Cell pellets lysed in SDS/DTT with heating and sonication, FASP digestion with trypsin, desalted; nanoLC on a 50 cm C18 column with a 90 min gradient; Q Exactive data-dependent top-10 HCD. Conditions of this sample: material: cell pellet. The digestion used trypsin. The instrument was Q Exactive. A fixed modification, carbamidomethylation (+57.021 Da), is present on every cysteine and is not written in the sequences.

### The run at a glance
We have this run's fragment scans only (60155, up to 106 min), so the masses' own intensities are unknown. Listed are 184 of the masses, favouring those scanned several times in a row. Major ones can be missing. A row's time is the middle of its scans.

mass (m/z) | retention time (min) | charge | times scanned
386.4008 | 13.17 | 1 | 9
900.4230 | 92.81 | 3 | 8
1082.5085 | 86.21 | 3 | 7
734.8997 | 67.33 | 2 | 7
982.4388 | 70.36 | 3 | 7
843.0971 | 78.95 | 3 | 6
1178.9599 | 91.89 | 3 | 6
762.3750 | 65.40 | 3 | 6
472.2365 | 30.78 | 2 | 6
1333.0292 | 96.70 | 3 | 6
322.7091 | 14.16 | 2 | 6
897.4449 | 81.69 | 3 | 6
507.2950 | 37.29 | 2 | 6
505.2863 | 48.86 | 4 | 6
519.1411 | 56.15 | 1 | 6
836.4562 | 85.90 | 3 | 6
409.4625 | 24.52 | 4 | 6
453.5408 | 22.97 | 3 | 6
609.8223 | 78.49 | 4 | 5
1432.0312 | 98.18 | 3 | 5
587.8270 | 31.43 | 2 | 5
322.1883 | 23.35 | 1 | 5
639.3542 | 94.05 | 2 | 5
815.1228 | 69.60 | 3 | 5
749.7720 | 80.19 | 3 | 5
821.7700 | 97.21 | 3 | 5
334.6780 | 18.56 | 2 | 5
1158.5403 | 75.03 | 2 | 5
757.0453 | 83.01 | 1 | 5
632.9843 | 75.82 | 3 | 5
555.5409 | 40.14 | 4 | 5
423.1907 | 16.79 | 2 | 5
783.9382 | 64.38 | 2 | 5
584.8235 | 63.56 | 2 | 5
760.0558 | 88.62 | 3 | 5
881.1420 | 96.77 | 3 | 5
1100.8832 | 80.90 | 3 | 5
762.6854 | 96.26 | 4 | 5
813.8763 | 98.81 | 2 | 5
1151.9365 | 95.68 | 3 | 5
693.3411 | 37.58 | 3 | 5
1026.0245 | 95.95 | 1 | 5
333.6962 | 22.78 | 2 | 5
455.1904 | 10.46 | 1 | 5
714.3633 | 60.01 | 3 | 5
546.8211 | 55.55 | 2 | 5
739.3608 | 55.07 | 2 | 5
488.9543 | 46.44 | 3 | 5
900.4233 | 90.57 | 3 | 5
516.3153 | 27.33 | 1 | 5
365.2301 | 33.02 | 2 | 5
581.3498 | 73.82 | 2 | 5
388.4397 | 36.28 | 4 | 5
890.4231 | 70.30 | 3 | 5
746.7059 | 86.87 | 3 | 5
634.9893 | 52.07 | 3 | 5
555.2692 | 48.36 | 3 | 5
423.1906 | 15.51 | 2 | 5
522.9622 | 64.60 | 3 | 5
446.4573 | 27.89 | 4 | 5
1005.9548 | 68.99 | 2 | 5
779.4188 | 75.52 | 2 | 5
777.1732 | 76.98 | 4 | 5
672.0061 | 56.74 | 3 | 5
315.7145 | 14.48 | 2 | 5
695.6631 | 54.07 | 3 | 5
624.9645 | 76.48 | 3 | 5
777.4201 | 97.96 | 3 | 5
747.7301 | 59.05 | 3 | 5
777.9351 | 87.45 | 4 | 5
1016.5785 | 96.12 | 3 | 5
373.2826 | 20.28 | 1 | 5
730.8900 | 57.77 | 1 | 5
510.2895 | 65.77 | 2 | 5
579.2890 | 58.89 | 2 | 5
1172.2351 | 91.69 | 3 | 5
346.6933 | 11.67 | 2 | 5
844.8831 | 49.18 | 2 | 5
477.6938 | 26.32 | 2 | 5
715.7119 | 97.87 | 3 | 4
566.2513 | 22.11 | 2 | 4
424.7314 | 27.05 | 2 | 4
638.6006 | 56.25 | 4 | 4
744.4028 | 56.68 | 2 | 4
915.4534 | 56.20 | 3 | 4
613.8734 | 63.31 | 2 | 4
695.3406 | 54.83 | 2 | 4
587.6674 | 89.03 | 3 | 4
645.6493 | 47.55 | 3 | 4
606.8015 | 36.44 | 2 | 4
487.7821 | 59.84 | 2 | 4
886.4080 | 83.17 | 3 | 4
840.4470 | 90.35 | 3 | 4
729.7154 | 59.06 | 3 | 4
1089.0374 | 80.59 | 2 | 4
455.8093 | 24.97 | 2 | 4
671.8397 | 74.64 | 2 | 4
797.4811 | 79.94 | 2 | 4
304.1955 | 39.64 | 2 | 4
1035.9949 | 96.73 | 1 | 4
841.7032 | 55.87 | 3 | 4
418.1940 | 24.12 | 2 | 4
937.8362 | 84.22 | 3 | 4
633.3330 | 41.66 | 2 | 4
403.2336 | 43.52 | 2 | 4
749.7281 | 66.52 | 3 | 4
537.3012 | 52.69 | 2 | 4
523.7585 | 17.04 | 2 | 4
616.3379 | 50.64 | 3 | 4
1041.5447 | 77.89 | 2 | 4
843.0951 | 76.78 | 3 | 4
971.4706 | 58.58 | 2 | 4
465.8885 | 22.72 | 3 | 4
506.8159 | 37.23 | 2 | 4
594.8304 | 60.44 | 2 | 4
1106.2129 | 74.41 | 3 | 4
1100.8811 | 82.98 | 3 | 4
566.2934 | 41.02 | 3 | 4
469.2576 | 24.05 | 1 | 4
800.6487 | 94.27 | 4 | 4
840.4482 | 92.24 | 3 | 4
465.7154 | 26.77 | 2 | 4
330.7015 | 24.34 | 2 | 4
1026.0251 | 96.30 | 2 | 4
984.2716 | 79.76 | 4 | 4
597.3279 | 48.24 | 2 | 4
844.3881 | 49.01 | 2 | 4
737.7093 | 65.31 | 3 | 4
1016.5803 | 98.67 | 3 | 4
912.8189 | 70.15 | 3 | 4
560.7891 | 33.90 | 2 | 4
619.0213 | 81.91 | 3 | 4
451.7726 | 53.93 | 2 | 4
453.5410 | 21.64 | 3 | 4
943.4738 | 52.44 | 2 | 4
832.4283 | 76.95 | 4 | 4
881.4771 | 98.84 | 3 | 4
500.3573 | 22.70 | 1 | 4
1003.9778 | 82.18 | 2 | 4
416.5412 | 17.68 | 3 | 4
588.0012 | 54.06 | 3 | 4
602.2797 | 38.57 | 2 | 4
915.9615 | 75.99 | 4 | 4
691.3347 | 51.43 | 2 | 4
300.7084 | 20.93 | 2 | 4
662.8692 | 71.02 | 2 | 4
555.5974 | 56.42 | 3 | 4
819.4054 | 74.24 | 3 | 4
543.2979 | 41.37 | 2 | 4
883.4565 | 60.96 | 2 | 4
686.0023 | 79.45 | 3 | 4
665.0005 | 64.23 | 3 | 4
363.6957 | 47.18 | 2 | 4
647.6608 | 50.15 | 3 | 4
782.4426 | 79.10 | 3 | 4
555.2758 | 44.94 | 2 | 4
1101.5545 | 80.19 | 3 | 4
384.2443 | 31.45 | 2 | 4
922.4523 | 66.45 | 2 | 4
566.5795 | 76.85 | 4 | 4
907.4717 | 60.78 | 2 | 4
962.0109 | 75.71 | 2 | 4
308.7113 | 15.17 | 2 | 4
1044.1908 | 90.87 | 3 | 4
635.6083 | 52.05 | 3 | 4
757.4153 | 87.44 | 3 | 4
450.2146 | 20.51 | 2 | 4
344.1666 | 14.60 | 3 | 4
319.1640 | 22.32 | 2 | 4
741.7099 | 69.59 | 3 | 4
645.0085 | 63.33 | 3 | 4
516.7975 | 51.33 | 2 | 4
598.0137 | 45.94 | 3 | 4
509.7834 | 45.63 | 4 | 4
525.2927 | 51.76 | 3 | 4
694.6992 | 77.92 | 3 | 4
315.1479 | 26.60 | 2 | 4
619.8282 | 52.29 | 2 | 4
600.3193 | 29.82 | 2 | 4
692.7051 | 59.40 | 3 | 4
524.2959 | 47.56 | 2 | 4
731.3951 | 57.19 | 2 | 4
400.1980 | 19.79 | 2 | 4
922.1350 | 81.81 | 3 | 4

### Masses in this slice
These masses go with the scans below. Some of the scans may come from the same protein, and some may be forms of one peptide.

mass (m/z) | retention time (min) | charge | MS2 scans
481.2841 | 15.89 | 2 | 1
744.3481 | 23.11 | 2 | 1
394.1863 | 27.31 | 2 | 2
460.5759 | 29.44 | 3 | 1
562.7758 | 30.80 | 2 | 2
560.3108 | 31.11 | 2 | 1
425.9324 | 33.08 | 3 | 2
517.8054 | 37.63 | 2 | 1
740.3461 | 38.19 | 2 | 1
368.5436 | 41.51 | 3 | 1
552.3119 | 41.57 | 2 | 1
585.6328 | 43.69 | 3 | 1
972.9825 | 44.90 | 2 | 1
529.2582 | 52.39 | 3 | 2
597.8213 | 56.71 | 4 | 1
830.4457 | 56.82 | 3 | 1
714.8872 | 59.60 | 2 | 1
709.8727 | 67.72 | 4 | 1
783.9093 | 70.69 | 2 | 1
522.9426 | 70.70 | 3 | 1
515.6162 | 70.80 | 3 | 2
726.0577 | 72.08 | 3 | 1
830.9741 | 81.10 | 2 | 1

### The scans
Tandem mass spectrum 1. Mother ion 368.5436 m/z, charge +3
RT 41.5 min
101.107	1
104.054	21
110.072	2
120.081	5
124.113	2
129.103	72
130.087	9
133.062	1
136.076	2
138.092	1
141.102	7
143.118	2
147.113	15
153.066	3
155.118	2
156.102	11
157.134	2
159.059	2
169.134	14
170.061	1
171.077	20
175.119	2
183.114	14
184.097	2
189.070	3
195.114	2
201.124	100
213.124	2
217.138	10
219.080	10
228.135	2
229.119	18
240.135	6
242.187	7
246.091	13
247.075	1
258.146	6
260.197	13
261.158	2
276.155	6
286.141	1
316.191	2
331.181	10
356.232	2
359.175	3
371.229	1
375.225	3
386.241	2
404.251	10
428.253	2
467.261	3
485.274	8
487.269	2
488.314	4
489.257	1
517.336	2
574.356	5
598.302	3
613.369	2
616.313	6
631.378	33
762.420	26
Annotated peaks: 101.107: Imm-K, 104.054: Imm-M, 129.103: y1-H2O, 130.087: y1-NH3, 147.113: y1, 189.070: internal-MG, 201.124: a2, 228.135: internal-GGL, 229.119: b2, 242.187: internal-LK, 246.091: internal-MGG, 258.146: y2-H2O, 276.155: y2, 316.191: y6^2, 356.232: internal-GGLK, 359.175: internal-IMGG, 371.229: internal-LKE, 386.241: y3-H2O, 404.251: y3, 428.253: internal-GLKE, 517.336: y4, 574.356: y5, 613.369: y6-H2O, 631.378: y6, 762.420: y7
Peptide call: LDIMGGLKEK - 99%
From: Cytochrome C oxidase subunit II (cfpA, A0A0B7GZM6, Treponema phagedenis)

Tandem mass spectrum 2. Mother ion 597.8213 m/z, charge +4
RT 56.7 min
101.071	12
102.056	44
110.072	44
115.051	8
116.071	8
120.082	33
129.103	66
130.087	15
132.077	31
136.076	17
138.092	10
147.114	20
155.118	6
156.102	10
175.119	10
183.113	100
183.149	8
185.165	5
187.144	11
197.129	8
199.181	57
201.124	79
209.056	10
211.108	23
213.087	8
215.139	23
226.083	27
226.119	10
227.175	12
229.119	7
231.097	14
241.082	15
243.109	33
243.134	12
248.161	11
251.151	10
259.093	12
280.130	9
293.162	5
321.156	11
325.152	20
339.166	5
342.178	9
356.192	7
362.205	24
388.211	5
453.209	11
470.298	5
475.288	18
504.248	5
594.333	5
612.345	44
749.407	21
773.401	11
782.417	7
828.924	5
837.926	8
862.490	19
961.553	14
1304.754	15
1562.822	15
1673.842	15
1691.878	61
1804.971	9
Annotated peaks: 101.071: Imm-Q, 102.056: a1, 110.072: Imm-H, 116.071: y2-NH3^2, 129.103: y1-H2O, 130.087: y1-NH3, 147.114: y1, 199.181: internal-LI-CO, 201.124: a2, 211.108: b2-H2O, 213.087: internal-ET-H2O, 215.139: internal-IE-CO, 227.175: internal-LI, 229.119: b2, 231.097: internal-ET, 241.082: internal-EE-H2O, 243.109: internal-NQ, 243.134: internal-IE, 248.161: y2, 251.151: internal-LH, 259.093: internal-EE, 325.152: b3-H2O, 342.178: internal-VNQ, 356.192: internal-NQL, 362.205: y3, 388.211: internal-LHH, 453.209: b4-H2O, 475.288: y4, 594.333: y5-H2O, 612.345: y5, 749.407: y6, 773.401: y13-NH3^2, 837.926: y14-NH3^2, 862.490: y7, 961.553: y8, 1304.754: y11, 1562.822: y13, 1673.842: y14-H2O, 1691.878: y14, 1804.971: y15
Peptide call: EVNQLIEEETNKVLHHLNTK - 99%
From: Cytochrome C oxidase subunit II (cfpA, A0A0B7GZM6, Treponema phagedenis)

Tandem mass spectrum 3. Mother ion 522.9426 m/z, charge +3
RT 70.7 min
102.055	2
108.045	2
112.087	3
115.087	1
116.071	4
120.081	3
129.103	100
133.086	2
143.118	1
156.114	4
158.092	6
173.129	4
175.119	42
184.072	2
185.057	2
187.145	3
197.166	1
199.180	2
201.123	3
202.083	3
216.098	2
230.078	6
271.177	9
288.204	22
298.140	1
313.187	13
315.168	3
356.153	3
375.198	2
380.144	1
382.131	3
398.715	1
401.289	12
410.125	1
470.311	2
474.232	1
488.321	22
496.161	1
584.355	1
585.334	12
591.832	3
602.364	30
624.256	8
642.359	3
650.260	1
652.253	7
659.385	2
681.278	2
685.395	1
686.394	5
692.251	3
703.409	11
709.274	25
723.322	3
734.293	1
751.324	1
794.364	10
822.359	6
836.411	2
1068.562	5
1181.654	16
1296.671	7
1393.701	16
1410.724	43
Annotated peaks: 112.087: Imm-R-NH3, 129.103: a2, 158.092: y1-NH3, 173.129: internal-SL-CO, 175.119: y1, 184.072: internal-NS-H2O, 201.123: internal-SL, 202.083: internal-NS, 216.098: internal-TN, 230.078: internal-ND, 271.177: y2-NH3, 288.204: y2, 315.168: internal-NSL, 380.144: internal-DLE(+21.98), 401.289: y3, 470.311: y4-H2O, 488.321: y4, 584.355: y5-H2O, 585.334: y5-NH3, 602.364: y5, 685.395: y6-H2O, 703.409: y6, 734.293: b7-NH3, 751.324: b7, 1068.562: y9, 1181.654: y10, 1296.671: y11, 1393.701: y12-NH3, 1410.724: y12
Peptide call: GVNDLETLTNSLLR, carrying a sodium ion in place of a proton (+21.982 Da) at an undetermined site - 90%
From: Cytochrome C oxidase subunit II (cfpA, A0A0B7GZM6, Treponema phagedenis)

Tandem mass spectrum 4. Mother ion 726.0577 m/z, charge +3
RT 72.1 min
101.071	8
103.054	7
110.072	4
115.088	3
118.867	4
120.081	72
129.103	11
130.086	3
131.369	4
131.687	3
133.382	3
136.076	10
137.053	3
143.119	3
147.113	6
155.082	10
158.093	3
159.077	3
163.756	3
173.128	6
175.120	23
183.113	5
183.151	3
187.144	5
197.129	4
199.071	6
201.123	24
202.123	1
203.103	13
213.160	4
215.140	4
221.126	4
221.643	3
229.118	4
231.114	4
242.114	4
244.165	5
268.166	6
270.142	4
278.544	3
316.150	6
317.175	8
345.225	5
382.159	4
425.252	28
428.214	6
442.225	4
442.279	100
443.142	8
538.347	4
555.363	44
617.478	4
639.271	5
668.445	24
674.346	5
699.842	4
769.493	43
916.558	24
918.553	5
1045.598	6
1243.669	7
Annotated peaks: 101.071: Imm-Q, 120.081: Imm-F, 155.082: internal-PG, 158.093: y1-NH3, 159.077: internal-SA, 173.128: a2, 175.120: y1, 183.113: b2-H2O, 187.144: internal-TL-CO, 197.129: internal-TL-H2O, 201.123: b2, 215.140: internal-TL, 221.643: y4^2, 229.118: internal-DL, 268.166: internal-LPG, 270.142: b3-H2O, 316.150: internal-TVD, 345.225: y3, 425.252: y4-NH3, 442.225: b5-H2O, 442.279: y4, 555.363: y5, 668.445: y6, 674.346: b7, 769.493: y7, 916.558: y8, 1045.598: y9, 1243.669: y11-NH3
Peptide call: LSSATVDLEQSEFTLLPGIR - 99%
From: HutD family protein (FUT82_07375, A0A0B7GVX5, Treponema phagedenis)

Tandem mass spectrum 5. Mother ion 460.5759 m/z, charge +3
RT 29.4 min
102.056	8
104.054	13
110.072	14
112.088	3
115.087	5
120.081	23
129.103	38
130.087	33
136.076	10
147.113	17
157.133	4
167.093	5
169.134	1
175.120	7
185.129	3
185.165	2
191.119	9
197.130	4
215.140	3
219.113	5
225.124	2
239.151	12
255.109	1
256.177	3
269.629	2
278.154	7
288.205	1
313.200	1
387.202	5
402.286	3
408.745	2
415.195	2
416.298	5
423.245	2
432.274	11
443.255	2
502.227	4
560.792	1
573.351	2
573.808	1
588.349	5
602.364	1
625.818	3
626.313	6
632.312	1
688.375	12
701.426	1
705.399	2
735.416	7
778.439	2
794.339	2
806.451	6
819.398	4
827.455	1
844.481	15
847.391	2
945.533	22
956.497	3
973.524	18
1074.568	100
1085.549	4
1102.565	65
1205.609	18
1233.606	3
Annotated peaks: 102.056: Imm-E, 104.054: Imm-M, 112.088: Imm-R-NH3, 120.081: Imm-F, 129.103: y1-H2O, 130.087: y1-NH3, 147.113: y1, 239.151: b2-NH3, 256.177: b2, 278.154: y2, 313.200: b3, 415.195: internal-REE, 573.351: b5, 632.312: y10-NH3^2, 688.375: b6, 827.455: b7-NH3, 844.481: b7, 945.533: a8, 956.497: b8-NH3, 973.524: b8, 1074.568: a9, 1102.565: b9, 1205.609: a10, 1233.606: b10
Peptide call: VRGFIDREEMK - 99%
From: Cytochrome C oxidase subunit II (cfpA, A0A0B7GZM6, Treponema phagedenis)
Likely interfering peptide: IAFADVKR (2+, m/z 460.27): 175.120: y1, 185.129: b2, 402.286: y3, 588.349: y5, 735.416: y6, 806.451: y7

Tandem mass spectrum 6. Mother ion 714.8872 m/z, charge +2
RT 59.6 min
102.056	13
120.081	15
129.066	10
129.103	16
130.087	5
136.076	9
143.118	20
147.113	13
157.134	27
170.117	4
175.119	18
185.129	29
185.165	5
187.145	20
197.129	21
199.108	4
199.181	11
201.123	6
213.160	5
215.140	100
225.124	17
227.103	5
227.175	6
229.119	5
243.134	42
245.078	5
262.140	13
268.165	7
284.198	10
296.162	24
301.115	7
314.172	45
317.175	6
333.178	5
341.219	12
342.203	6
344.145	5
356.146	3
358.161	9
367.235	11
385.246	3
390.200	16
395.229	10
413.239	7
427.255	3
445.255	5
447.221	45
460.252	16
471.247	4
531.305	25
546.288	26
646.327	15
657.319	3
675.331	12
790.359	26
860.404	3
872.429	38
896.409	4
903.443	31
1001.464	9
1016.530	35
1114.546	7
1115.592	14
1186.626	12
Annotated peaks: 102.056: a1, 129.066: internal-GA, 129.103: y1-H2O, 130.087: y1-NH3, 147.113: y1, 157.134: internal-IA-CO, 185.129: internal-IA, 185.165: internal-VL-CO, 199.181: internal-LL-CO, 201.123: internal-LD-CO, 213.160: internal-VL, 215.140: a2, 225.124: b2-H2O, 227.175: internal-LL, 229.119: internal-LD, 243.134: b2, 245.078: internal-DE, 262.140: y2, 284.198: internal-IAV, 296.162: b3-H2O, 301.115: internal-GGAD, 314.172: b3, 333.178: y3, 342.203: internal-LLD, 344.145: internal-DEV, 358.161: internal-LDE, 385.246: a4, 390.200: y4, 395.229: b4-H2O, 413.239: b4, 447.221: y5, 471.247: internal-LLDE, 546.288: y6, 657.319: y7-H2O, 675.331: y7, 790.359: y8, 903.443: y9, 1016.530: y10, 1115.592: y11, 1186.626: y12
Peptide call: EIAVLLDEVGGADK - 99%
From: Cytochrome C oxidase subunit II (cfpA, A0A0B7GZM6, Treponema phagedenis)

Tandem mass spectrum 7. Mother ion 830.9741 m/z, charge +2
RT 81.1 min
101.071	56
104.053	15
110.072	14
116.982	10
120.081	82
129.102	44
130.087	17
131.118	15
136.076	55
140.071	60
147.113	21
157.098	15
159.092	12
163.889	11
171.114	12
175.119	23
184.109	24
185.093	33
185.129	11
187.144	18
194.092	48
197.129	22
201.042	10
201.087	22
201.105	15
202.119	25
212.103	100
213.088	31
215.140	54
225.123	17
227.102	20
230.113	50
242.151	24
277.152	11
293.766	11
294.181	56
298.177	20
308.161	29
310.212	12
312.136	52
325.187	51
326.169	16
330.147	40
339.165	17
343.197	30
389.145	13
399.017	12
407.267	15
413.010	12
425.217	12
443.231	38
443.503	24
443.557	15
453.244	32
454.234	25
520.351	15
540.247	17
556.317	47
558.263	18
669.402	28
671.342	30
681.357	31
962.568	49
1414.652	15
Annotated peaks: 101.071: a1, 104.053: Imm-M, 120.081: Imm-F, 129.102: y1-H2O, 130.087: y1-NH3, 147.113: y1, 187.144: internal-TI-CO, 197.129: internal-TI-H2O, 202.119: a2, 212.103: b2-H2O, 213.088: b2-NH3, 215.140: internal-TI, 230.113: b2, 242.151: internal-IQ, 277.152: y2-NH3, 294.181: y2, 312.136: internal-PMT-H2O, 325.187: b3-H2O, 326.169: b3-NH3, 330.147: internal-PMT, 343.197: b3, 407.267: y3, 443.231: internal-PMTL, 453.244: b4-H2O, 454.234: b4-NH3, 520.351: y4, 556.317: internal-PMTLL, 669.402: internal-PMTLLI, 681.357: b6-H2O, 962.568: y8
Peptide call: QTIQLDPMTLLIFK - 99%
From: HutD family protein (FUT82_07375, A0A0B7GVX5, Treponema phagedenis)

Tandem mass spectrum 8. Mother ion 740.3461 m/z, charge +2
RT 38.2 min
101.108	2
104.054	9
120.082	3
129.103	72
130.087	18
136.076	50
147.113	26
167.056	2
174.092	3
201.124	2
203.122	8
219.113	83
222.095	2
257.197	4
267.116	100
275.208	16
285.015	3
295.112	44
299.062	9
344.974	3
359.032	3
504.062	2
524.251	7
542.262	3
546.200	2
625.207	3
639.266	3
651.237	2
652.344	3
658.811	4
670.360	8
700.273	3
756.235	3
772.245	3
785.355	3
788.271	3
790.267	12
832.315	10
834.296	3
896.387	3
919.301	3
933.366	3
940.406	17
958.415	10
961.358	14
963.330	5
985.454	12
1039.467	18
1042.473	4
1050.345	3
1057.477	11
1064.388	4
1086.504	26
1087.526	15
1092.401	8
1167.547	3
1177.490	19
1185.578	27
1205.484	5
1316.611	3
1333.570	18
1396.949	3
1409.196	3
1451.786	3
Annotated peaks: 101.108: Imm-K, 104.054: Imm-M, 129.103: y1-H2O, 130.087: y1-NH3, 136.076: Imm-Y, 147.113: y1, 201.124: internal-VT, 257.197: y2-H2O, 267.116: a2, 275.208: y2, 295.112: b2, 524.251: internal-E(+21.98)MLK, 652.344: y5-H2O, 658.811: y11^2, 670.360: y5, 933.366: a8, 961.358: b8, 985.454: y8, 1086.504: y9, 1092.401: b9, 1167.547: y10-H2O, 1177.490: a10, 1185.578: y10, 1205.484: b10, 1316.611: y11, 1333.570: b11
Peptide call: YMVTAEDEMLKK with a sodium ion in place of a proton (+21.982 Da) (unlocalised) - 90%
From: Cytochrome C oxidase subunit II (cfpA, A0A0B7GZM6, Treponema phagedenis)

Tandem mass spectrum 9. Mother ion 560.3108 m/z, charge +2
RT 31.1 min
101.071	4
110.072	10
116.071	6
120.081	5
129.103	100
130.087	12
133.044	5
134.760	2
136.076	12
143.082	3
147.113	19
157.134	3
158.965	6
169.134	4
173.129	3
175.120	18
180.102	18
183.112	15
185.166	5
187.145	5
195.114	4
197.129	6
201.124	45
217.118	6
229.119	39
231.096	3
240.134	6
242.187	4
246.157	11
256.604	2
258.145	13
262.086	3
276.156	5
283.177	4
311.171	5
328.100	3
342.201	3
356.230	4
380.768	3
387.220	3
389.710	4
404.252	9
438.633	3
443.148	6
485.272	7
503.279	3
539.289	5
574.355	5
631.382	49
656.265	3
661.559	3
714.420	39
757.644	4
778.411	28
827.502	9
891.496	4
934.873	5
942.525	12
Against scan 1, this peptide measures about 16.00 Da heavier. Shared peaks include that scan's b2, y1, y2, y3, y5 and y6. Moved by the same mass: that scan's y7 to 778.411.
Annotated peaks: 129.103: y1-H2O, 130.087: y1-NH3, 147.113: y1, 201.124: a2, 229.119: b2, 258.145: y2-H2O, 262.086: internal-M(+15.99)GG, 276.156: y2, 342.201: b3, 356.230: internal-GGLK, 387.220: y3-NH3, 389.710: y7^2, 404.252: y3, 574.355: y5, 631.382: y6, 714.420: y7-CH4SO, 778.411: y7, 827.502: y8-CH4SO, 891.496: y8, 942.525: y9-CH4SO
Peptide call: LDIM(+15.99)GGLKEK - 99%
From: Cytochrome C oxidase subunit II (cfpA, A0A0B7GZM6, Treponema phagedenis)

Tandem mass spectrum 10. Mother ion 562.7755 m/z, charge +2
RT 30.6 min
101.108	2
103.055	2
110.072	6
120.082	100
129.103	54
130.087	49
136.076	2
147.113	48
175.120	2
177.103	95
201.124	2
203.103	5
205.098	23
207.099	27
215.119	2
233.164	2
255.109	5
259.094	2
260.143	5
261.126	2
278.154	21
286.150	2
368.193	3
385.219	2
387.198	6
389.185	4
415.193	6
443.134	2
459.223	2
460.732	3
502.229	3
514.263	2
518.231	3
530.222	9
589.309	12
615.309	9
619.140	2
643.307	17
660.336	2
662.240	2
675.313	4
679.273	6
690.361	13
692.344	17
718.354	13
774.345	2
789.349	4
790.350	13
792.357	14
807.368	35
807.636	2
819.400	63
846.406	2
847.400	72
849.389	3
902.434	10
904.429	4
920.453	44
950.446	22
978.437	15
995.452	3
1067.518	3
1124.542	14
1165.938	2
Relative to scan 5, the neutral mass is about 255.17 Da lighter. Shared peaks include scan 5's y1 and y2. Moved by the same mass: that scan's b7 to 589.309 (b5 here), b8 to 718.354 (b6 here), b9 to 847.400 (b7 here), b10 to 978.437 (b8 here).
Annotated peaks: 101.108: Imm-K, 120.082: Imm-F, 129.103: y1-H2O, 130.087: y1-NH3, 147.113: y1, 177.103: a2, 205.098: b2, 259.094: internal-EE, 260.143: y2-H2O, 261.126: y2-NH3, 278.154: y2, 286.150: b5-H2O^2, 385.219: internal-IDR, 389.185: y3-H2O, 415.193: internal-REE, 460.732: y7^2, 514.263: internal-IDRE, 518.231: y4-H2O, 530.222: internal-DREE, 589.309: b5, 675.313: y5-NH3, 690.361: a6, 692.344: y5, 718.354: b6, 807.368: y6, 819.400: a7, 847.400: b7, 902.434: y7-H2O, 920.453: y7, 950.446: a8, 978.437: b8, 1067.518: y8, 1124.542: precursor
Peptide call: GFIDREEMK - 99%
From: Cytochrome C oxidase subunit II (cfpA, A0A0B7GZM6, Treponema phagedenis)

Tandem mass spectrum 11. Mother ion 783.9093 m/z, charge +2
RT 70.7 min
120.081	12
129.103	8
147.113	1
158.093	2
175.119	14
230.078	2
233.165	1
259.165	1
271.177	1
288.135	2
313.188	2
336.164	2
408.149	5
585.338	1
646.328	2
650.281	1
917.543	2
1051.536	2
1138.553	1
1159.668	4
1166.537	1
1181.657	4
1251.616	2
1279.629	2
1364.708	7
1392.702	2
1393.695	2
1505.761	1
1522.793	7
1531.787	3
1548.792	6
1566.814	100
Annotated peaks: 129.103: a2, 158.093: y1-NH3, 175.119: y1, 271.177: y2-NH3, 585.338: y5-NH3, 650.281: b6, 917.543: y8, 1051.536: y9-NH3, 1166.537: b11, 1181.657: y10, 1279.629: b12, 1364.708: a13, 1392.702: b13, 1393.695: y12-NH3, 1566.814: precursor
Peptide call: GVNDLETLTNSLLR with a sodium ion in place of a proton (+21.982 Da); the site is not settled - 40%
From: Cytochrome C oxidase subunit II (cfpA, A0A0B7GZM6, Treponema phagedenis), if the peptide is right

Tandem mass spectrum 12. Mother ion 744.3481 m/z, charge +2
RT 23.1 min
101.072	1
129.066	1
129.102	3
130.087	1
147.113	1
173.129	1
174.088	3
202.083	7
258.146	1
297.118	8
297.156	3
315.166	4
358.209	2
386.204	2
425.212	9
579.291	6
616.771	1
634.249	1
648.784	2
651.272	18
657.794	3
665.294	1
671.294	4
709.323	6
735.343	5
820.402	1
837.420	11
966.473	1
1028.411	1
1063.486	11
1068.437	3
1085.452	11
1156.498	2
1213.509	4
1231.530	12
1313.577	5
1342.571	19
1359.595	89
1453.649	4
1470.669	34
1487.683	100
Annotated peaks: 101.072: Imm-Q, 129.102: y1-H2O, 130.087: y1-NH3, 147.113: y1, 174.088: a2, 202.083: b2, 258.146: y2-NH3, 297.156: b3-H2O, 315.166: b3, 358.209: a4, 386.204: b4, 634.249: b6-NH3, 651.272: b6, 671.294: b11^2, 735.343: precursor-H2O^2, 820.402: y6-NH3, 837.420: y6, 1068.437: b9-NH3, 1085.452: b9, 1156.498: y9-NH3, 1213.509: b10, 1487.683: precursor
Peptide call: NSLAQDYRDQQK with a sodium ion in place of a proton (+21.982 Da) (unlocalised) - 90%
From: Cytochrome C oxidase subunit II (cfpA, A0A0B7GZM6, Treponema phagedenis)

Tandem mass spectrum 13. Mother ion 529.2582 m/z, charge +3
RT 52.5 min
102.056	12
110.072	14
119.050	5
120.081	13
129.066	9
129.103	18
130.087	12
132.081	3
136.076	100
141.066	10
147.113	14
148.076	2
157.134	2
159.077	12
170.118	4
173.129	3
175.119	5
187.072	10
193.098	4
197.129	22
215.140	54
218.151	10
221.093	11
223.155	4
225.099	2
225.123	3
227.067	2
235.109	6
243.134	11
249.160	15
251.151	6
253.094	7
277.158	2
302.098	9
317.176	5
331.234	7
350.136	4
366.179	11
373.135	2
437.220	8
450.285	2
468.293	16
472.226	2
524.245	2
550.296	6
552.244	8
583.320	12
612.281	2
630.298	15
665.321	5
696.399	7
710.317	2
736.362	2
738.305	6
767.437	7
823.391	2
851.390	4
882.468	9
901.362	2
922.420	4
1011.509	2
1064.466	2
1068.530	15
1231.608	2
Annotated peaks: none made
Peptide call: unidentified

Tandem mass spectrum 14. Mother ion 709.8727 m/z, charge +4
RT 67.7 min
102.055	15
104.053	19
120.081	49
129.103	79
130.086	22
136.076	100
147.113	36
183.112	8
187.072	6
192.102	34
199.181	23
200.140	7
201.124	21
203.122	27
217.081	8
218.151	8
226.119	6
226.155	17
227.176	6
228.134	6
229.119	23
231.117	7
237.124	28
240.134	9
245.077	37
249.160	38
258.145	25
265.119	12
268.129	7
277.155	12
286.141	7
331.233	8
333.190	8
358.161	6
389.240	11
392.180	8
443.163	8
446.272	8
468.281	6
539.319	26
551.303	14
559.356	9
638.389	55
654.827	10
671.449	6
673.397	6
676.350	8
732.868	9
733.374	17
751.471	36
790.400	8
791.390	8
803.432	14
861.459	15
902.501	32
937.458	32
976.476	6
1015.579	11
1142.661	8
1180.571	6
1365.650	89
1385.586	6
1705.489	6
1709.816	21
Annotated peaks: 102.055: Imm-E, 120.081: Imm-F, 129.103: y1-H2O, 130.086: y1-NH3, 136.076: Imm-Y, 147.113: y1, 187.072: internal-AD, 199.181: internal-LL-CO, 201.124: internal-LD-CO, 217.081: internal-DE-CO, 226.155: internal-PK, 227.176: internal-LL, 229.119: internal-LD, 237.124: a2, 245.077: internal-DE, 258.145: y2-H2O, 265.119: b2, 268.129: internal-EVG-H2O, 286.141: internal-EVG, 358.161: internal-LDE, 389.240: y3, 468.281: internal-PKEI, 539.319: internal-PKEIA, 638.389: internal-PKEIAV, 654.827: y12^2, 676.350: y6, 732.868: y14^2, 790.400: y7, 803.432: b7, 902.501: b8, 937.458: y8, 1015.579: b9, 1180.571: y10, 1365.650: y13
Peptide call: YTPKEIAVLLDEVGGADKFNTGEIEK - 99%
From: Cytochrome C oxidase subunit II (cfpA, A0A0B7GZM6, Treponema phagedenis)

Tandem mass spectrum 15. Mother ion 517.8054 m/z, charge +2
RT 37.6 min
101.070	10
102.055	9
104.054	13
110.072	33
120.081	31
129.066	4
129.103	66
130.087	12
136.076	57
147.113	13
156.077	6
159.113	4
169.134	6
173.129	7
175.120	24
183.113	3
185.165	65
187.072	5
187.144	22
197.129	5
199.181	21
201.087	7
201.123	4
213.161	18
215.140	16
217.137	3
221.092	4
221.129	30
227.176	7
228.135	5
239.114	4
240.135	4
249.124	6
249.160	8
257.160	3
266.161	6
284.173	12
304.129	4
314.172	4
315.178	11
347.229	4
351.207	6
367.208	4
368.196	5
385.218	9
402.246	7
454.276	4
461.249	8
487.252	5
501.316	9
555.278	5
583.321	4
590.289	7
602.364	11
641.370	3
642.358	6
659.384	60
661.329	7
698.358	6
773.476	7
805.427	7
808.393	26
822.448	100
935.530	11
Annotated peaks: 101.070: Imm-Q, 136.076: Imm-Y, 173.129: internal-TV-CO, 175.120: y1, 183.113: internal-TV-H2O, 185.165: a2, 201.123: internal-TV, 213.161: b2, 221.092: internal-YG, 228.135: internal-VQ, 257.160: y2-NH3, 385.218: y3-NH3, 402.246: y3, 501.316: y4, 602.364: y5, 641.370: y6-H2O, 642.358: y6-NH3, 659.384: y6, 805.427: y7-NH3, 822.448: y7, 935.530: y8
Peptide call: VLYGTVQVR - 99%
From: HutD family protein (FUT82_07375, A0A0B7GVX5, Treponema phagedenis)
Likely interfering peptide: IIFAEGGATR (2+, m/z 517.79): 227.176: b2, 461.249: y5, 590.289: y6, 661.329: y7, 808.393: y8

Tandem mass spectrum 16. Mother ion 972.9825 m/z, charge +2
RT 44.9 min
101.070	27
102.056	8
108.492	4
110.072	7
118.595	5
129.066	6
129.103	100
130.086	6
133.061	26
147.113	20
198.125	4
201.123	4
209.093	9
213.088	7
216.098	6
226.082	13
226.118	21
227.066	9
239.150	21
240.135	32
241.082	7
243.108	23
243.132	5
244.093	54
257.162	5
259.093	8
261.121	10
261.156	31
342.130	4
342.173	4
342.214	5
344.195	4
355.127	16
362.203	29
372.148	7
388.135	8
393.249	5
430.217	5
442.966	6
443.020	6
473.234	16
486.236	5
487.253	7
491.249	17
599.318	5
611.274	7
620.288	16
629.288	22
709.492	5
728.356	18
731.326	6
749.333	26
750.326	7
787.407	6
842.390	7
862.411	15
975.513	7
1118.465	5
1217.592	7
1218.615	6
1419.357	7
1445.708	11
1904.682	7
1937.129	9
Annotated peaks: 101.070: Imm-Q, 102.056: Imm-E, 129.103: y1-H2O, 130.086: y1-NH3, 147.113: y1, 216.098: a2, 226.082: b2-H2O, 227.066: b2-NH3, 241.082: internal-EE-H2O, 243.108: internal-NQ, 243.132: internal-IE, 244.093: b2, 257.162: internal-QK, 259.093: internal-EE, 261.156: y2, 344.195: y3-H2O, 355.127: b3-NH3, 362.203: y3, 372.148: b3, 388.135: internal-EEE, 473.234: y4-H2O, 491.249: y4, 611.274: b5-H2O, 620.288: y5, 629.288: b5, 728.356: b6, 731.326: y6-H2O, 749.333: y6, 787.407: y13^2, 842.390: b7, 862.411: y7, 975.513: y8, 1217.592: y10, 1445.708: y12
Peptide call: DQQKEVNQLIEEETNK - 99%
From: Cytochrome C oxidase subunit II (cfpA, A0A0B7GZM6, Treponema phagedenis)

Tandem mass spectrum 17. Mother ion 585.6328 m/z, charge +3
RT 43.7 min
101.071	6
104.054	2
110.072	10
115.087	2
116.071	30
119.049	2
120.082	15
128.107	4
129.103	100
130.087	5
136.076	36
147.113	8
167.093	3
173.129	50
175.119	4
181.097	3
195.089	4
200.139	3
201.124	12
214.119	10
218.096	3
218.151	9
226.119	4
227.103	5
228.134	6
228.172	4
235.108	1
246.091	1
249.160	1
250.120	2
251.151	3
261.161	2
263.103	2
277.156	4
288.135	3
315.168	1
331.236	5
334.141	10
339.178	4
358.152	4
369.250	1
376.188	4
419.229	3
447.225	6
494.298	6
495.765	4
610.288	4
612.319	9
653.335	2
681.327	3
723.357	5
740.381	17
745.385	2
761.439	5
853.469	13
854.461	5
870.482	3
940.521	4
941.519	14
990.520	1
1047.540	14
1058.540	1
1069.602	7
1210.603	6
Annotated peaks: 101.071: Imm-Q, 104.054: Imm-M, 110.072: Imm-H, 136.076: Imm-Y, 173.129: a2, 175.119: y1, 201.124: b2, 358.152: internal-YGH, 495.765: y8^2, 612.319: y5, 723.357: y6-NH3, 740.381: y6, 853.469: y7, 990.520: y8, 1047.540: y9, 1210.603: y10
Peptide call: SIVNMYGHLQGH(+15.99)VQR - 70%
From: Cytochrome C oxidase subunit II (cfpA, A0A0B7GZM6, Treponema phagedenis), if the peptide is right

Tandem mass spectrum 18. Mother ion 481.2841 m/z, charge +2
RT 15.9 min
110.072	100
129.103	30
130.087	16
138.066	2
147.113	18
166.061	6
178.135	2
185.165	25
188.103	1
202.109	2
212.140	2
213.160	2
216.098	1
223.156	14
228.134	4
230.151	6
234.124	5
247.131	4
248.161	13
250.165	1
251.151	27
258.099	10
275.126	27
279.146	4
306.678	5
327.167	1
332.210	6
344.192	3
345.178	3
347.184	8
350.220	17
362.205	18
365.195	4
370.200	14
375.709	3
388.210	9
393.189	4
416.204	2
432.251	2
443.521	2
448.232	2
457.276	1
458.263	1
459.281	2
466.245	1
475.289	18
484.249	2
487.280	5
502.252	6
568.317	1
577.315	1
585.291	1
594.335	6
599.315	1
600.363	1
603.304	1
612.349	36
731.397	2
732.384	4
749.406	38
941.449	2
Against scan 2, this peptide measures about 1426.70 Da lighter. Recurring here: that scan's y1, y2, y3, y4, y5 and y6.
Annotated peaks: 110.072: Imm-H, 129.103: y1-H2O, 130.087: y1-NH3, 147.113: y1, 185.165: a2, 188.103: internal-NT-CO, 213.160: b2, 216.098: internal-NT, 223.156: internal-LH-CO, 228.134: internal-LN, 230.151: y2-H2O, 247.131: internal-HH-CO, 248.161: y2, 251.151: internal-LH, 275.126: internal-HH, 306.678: y5^2, 332.210: b3-H2O, 344.192: y3-H2O, 345.178: y3-NH3, 350.220: b3, 362.205: y3, 365.195: internal-HLN, 388.210: internal-LHH, 457.276: y4-H2O, 458.263: y4-NH3, 459.281: a4, 466.245: internal-HLNT, 475.289: y4, 487.280: b4, 502.252: internal-HHLN, 594.335: y5-H2O, 600.363: b5, 612.349: y5, 731.397: y6-H2O, 732.384: y6-NH3, 749.406: y6
Peptide call: VLHHLNTK - 99%
From: Cytochrome C oxidase subunit II (cfpA, A0A0B7GZM6, Treponema phagedenis)

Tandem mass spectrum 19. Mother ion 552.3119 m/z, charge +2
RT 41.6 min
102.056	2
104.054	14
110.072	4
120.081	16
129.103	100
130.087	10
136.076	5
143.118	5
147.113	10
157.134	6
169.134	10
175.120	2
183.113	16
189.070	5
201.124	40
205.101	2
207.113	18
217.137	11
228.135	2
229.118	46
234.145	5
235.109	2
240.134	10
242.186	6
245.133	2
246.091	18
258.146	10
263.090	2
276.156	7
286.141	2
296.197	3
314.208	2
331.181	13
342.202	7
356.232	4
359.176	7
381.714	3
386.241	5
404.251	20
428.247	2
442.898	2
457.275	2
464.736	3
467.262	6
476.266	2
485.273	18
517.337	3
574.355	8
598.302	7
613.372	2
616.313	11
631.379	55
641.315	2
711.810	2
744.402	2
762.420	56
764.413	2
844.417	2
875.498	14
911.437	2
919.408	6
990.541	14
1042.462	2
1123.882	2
The same neutral mass as scan 1, in a different charge state and at about the same time. The peaks in common include scan 1's b2, y1, y2, y3, y4, y5, y6 and y7.
Annotated peaks: 102.056: Imm-E, 104.054: Imm-M, 129.103: y1-H2O, 130.087: y1-NH3, 147.113: y1, 189.070: internal-MG, 201.124: a2, 217.137: internal-IM-CO, 228.135: internal-GGL, 229.118: b2, 242.186: internal-LK, 245.133: internal-IM, 246.091: internal-MGG, 258.146: y2-H2O, 276.156: y2, 314.208: a3, 342.202: b3, 356.232: internal-GGLK, 359.176: internal-IMGG, 381.714: y7^2, 386.241: y3-H2O, 404.251: y3, 517.337: y4, 574.355: y5, 613.372: y6-H2O, 631.379: y6, 744.402: y7-H2O, 762.420: y7, 875.498: y8
Peptide call: LDIMGGLKEK - 99%
From: Cytochrome C oxidase subunit II (cfpA, A0A0B7GZM6, Treponema phagedenis)

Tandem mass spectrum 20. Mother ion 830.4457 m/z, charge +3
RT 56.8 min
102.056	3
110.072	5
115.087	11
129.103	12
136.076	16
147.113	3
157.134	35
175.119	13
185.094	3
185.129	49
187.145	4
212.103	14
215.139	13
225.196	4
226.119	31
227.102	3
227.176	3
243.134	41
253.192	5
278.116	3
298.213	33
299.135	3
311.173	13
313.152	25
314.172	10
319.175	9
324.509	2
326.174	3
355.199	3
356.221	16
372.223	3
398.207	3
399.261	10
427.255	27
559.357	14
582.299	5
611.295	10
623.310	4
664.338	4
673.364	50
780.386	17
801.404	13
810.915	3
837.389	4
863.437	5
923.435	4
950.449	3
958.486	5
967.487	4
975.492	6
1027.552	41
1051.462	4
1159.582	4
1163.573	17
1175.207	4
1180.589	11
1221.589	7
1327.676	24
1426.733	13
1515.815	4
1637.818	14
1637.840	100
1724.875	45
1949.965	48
Annotated peaks: 102.056: Imm-E, 110.072: Imm-H, 157.134: a2, 175.119: y1, 185.094: internal-SP, 185.129: b2, 212.103: internal-PN, 215.139: internal-LE-CO, 226.119: internal-PQ, 227.102: internal-PE, 227.176: internal-IL, 243.134: internal-LE, 298.213: b3, 299.135: internal-SPN, 311.173: internal-PNV, 313.152: internal-PQS, 319.175: y3, 355.199: internal-PEK, 356.221: internal-ILE, 398.207: internal-SPNV, 399.261: a4, 427.255: b4, 582.299: y11-NH3^2, 611.295: internal-PNVFH(+15.99), 664.338: y12^2, 673.364: y7, 810.915: y15-NH3^2, 975.492: y18^2, 1027.552: y10, 1163.573: y11-NH3, 1327.676: y12, 1426.733: y13, 1637.840: y15, 1724.875: y16, 1949.965: y18
Peptide call: AILELPQSPNVFH(+15.99)PEKPSAVGSR - 75%
From: Cytochrome C oxidase subunit II (cfpA, A0A0B7GZM6, Treponema phagedenis), if the peptide is right

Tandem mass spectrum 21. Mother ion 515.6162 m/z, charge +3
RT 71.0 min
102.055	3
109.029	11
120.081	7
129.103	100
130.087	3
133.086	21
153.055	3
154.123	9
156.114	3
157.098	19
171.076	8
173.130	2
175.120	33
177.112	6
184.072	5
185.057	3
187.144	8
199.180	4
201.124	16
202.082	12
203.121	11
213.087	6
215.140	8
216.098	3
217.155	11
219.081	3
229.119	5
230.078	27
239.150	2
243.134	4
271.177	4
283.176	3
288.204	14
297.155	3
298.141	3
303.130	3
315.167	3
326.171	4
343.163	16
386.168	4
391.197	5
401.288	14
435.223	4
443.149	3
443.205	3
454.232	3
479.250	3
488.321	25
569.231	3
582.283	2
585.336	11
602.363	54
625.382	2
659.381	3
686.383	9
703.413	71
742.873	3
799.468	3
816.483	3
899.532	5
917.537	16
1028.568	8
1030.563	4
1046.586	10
Against scan 3, this peptide measures about 21.98 Da lighter. Shared peaks include that scan's y1, y2, y3, y4, y5 and y6. Shifted by that mass: scan 3's y9 to 1046.586.
Annotated peaks: 102.055: Imm-E, 129.103: a2, 157.098: b2, 173.130: internal-SL-CO, 175.120: y1, 184.072: internal-NS-H2O, 187.144: internal-TL-CO, 201.124: internal-SL, 202.082: internal-NS, 215.140: internal-TL, 216.098: internal-TN, 229.119: internal-DL, 230.078: internal-ND, 243.134: internal-LE, 271.177: y2-NH3, 288.204: y2, 297.155: internal-NSL-H2O, 303.130: internal-TNS, 315.167: internal-NSL, 343.163: internal-NDL, 386.168: b4, 401.288: y3, 488.321: y4, 585.336: y5-NH3, 602.363: y5, 686.383: y6-NH3, 703.413: y6, 799.468: y7-NH3, 899.532: y8-H2O, 917.537: y8, 1028.568: y9-H2O, 1046.586: y9
Peptide call: GVNDLETLTNSLLR - 99%
From: Cytochrome C oxidase subunit II (cfpA, A0A0B7GZM6, Treponema phagedenis)

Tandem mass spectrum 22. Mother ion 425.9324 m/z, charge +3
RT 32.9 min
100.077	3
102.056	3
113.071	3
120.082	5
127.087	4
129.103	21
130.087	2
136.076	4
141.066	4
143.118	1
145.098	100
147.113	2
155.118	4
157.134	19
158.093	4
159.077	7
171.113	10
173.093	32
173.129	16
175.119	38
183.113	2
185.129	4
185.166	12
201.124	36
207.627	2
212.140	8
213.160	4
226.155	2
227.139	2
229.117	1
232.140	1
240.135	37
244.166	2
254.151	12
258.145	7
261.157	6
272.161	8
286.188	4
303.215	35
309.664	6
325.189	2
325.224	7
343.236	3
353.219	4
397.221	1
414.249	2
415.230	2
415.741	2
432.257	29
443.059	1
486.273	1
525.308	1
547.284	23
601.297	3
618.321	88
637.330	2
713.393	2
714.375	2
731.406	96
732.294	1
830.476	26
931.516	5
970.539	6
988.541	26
Annotated peaks: none made
Peptide call: none found
Seems to contain ions of: TAIGTVIADEKR (3+, m/z 425.24): 173.093: b2, 175.119: y1, 303.215: y2, 432.257: y3, 547.284: y4, 618.321: y5, 731.406: y6, 830.476: y7, 931.516: y8, 988.541: y9

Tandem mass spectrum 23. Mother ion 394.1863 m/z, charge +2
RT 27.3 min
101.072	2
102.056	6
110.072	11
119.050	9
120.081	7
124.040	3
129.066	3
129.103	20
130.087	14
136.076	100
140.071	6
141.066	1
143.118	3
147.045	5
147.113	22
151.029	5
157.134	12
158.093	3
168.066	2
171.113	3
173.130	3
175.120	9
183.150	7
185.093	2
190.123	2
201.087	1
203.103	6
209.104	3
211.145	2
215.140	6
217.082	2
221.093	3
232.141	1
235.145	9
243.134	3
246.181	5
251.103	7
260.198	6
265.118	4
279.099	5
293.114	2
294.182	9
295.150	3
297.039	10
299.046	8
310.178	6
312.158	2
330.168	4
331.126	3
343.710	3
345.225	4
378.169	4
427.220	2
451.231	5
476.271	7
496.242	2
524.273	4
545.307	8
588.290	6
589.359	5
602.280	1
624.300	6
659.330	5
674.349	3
Annotated peaks: 120.081: Imm-F, 129.103: y1-H2O, 130.087: y1-NH3, 136.076: Imm-Y, 147.113: y1, 221.093: b2, 294.182: y2, 331.126: internal-GASD, 496.242: y4, 624.300: y6
Peptide call: YGASDFK - 98%
From: HutD family protein (FUT82_07375, A0A0B7GVX5, Treponema phagedenis)

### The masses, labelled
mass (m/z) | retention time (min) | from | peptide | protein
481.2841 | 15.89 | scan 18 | VLHHLNTK | cfpA
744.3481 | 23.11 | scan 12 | NSLAQDYRDQQK + a sodium ion in place of a proton (+21.982 Da) (site open) | cfpA
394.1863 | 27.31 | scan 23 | YGASDFK | HutD family protein (A0A0B7GVX5)
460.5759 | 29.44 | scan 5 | VRGFIDREEMK | cfpA
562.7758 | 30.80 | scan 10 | GFIDREEMK | cfpA
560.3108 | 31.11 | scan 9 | LDIM(+15.99)GGLKEK | cfpA
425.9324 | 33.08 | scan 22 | unknown | -
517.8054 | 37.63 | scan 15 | VLYGTVQVR | HutD family protein (A0A0B7GVX5)
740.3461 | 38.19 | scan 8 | YMVTAEDEMLKK plus a sodium ion in place of a proton (+21.982 Da), site not determined | cfpA
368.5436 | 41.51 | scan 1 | LDIMGGLKEK | cfpA
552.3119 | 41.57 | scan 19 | LDIMGGLKEK | cfpA
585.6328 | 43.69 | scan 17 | SIVNMYGHLQGH(+15.99)VQR (uncertain) | cfpA, if the peptide is right
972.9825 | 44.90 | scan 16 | DQQKEVNQLIEEETNK | cfpA
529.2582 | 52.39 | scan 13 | unknown | -
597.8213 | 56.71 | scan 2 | EVNQLIEEETNKVLHHLNTK | cfpA
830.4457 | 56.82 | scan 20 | AILELPQSPNVFH(+15.99)PEKPSAVGSR (uncertain) | cfpA, if the peptide is right
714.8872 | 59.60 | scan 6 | EIAVLLDEVGGADK | cfpA
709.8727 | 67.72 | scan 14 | YTPKEIAVLLDEVGGADKFNTGEIEK | cfpA
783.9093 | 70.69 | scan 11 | GVNDLETLTNSLLR with a sodium ion in place of a proton (+21.982 Da) (unlocalised) (only a guess) | cfpA, if the peptide is right
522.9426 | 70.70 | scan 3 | GVNDLETLTNSLLR with a sodium ion in place of a proton (+21.982 Da); the site is not settled | cfpA
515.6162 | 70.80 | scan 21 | GVNDLETLTNSLLR | cfpA
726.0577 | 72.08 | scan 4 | LSSATVDLEQSEFTLLPGIR | HutD family protein (A0A0B7GVX5)
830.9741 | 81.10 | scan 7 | QTIQLDPMTLLIFK | HutD family protein (A0A0B7GVX5)

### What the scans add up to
- Scans 1, 2, 3, 5, 6, 8, 9, 10, 12, 14, 16, 18, 19 and 21: 11 peptides of Cytochrome C oxidase subunit II (cfpA, A0A0B7GZM6, Treponema phagedenis). These scans cover residues 25-56, 65-74, 90-112, 117-142 and 158-171 of its 679 residues. Scans 11, 17 and 20 may belong here too.
- Scans 4, 7, 15 and 23: 4 peptides of HutD family protein (FUT82_07375, A0A0B7GVX5, Treponema phagedenis). These scans cover residues 6-12, 42-61, 162-175 and 195-203 of its 203 residues.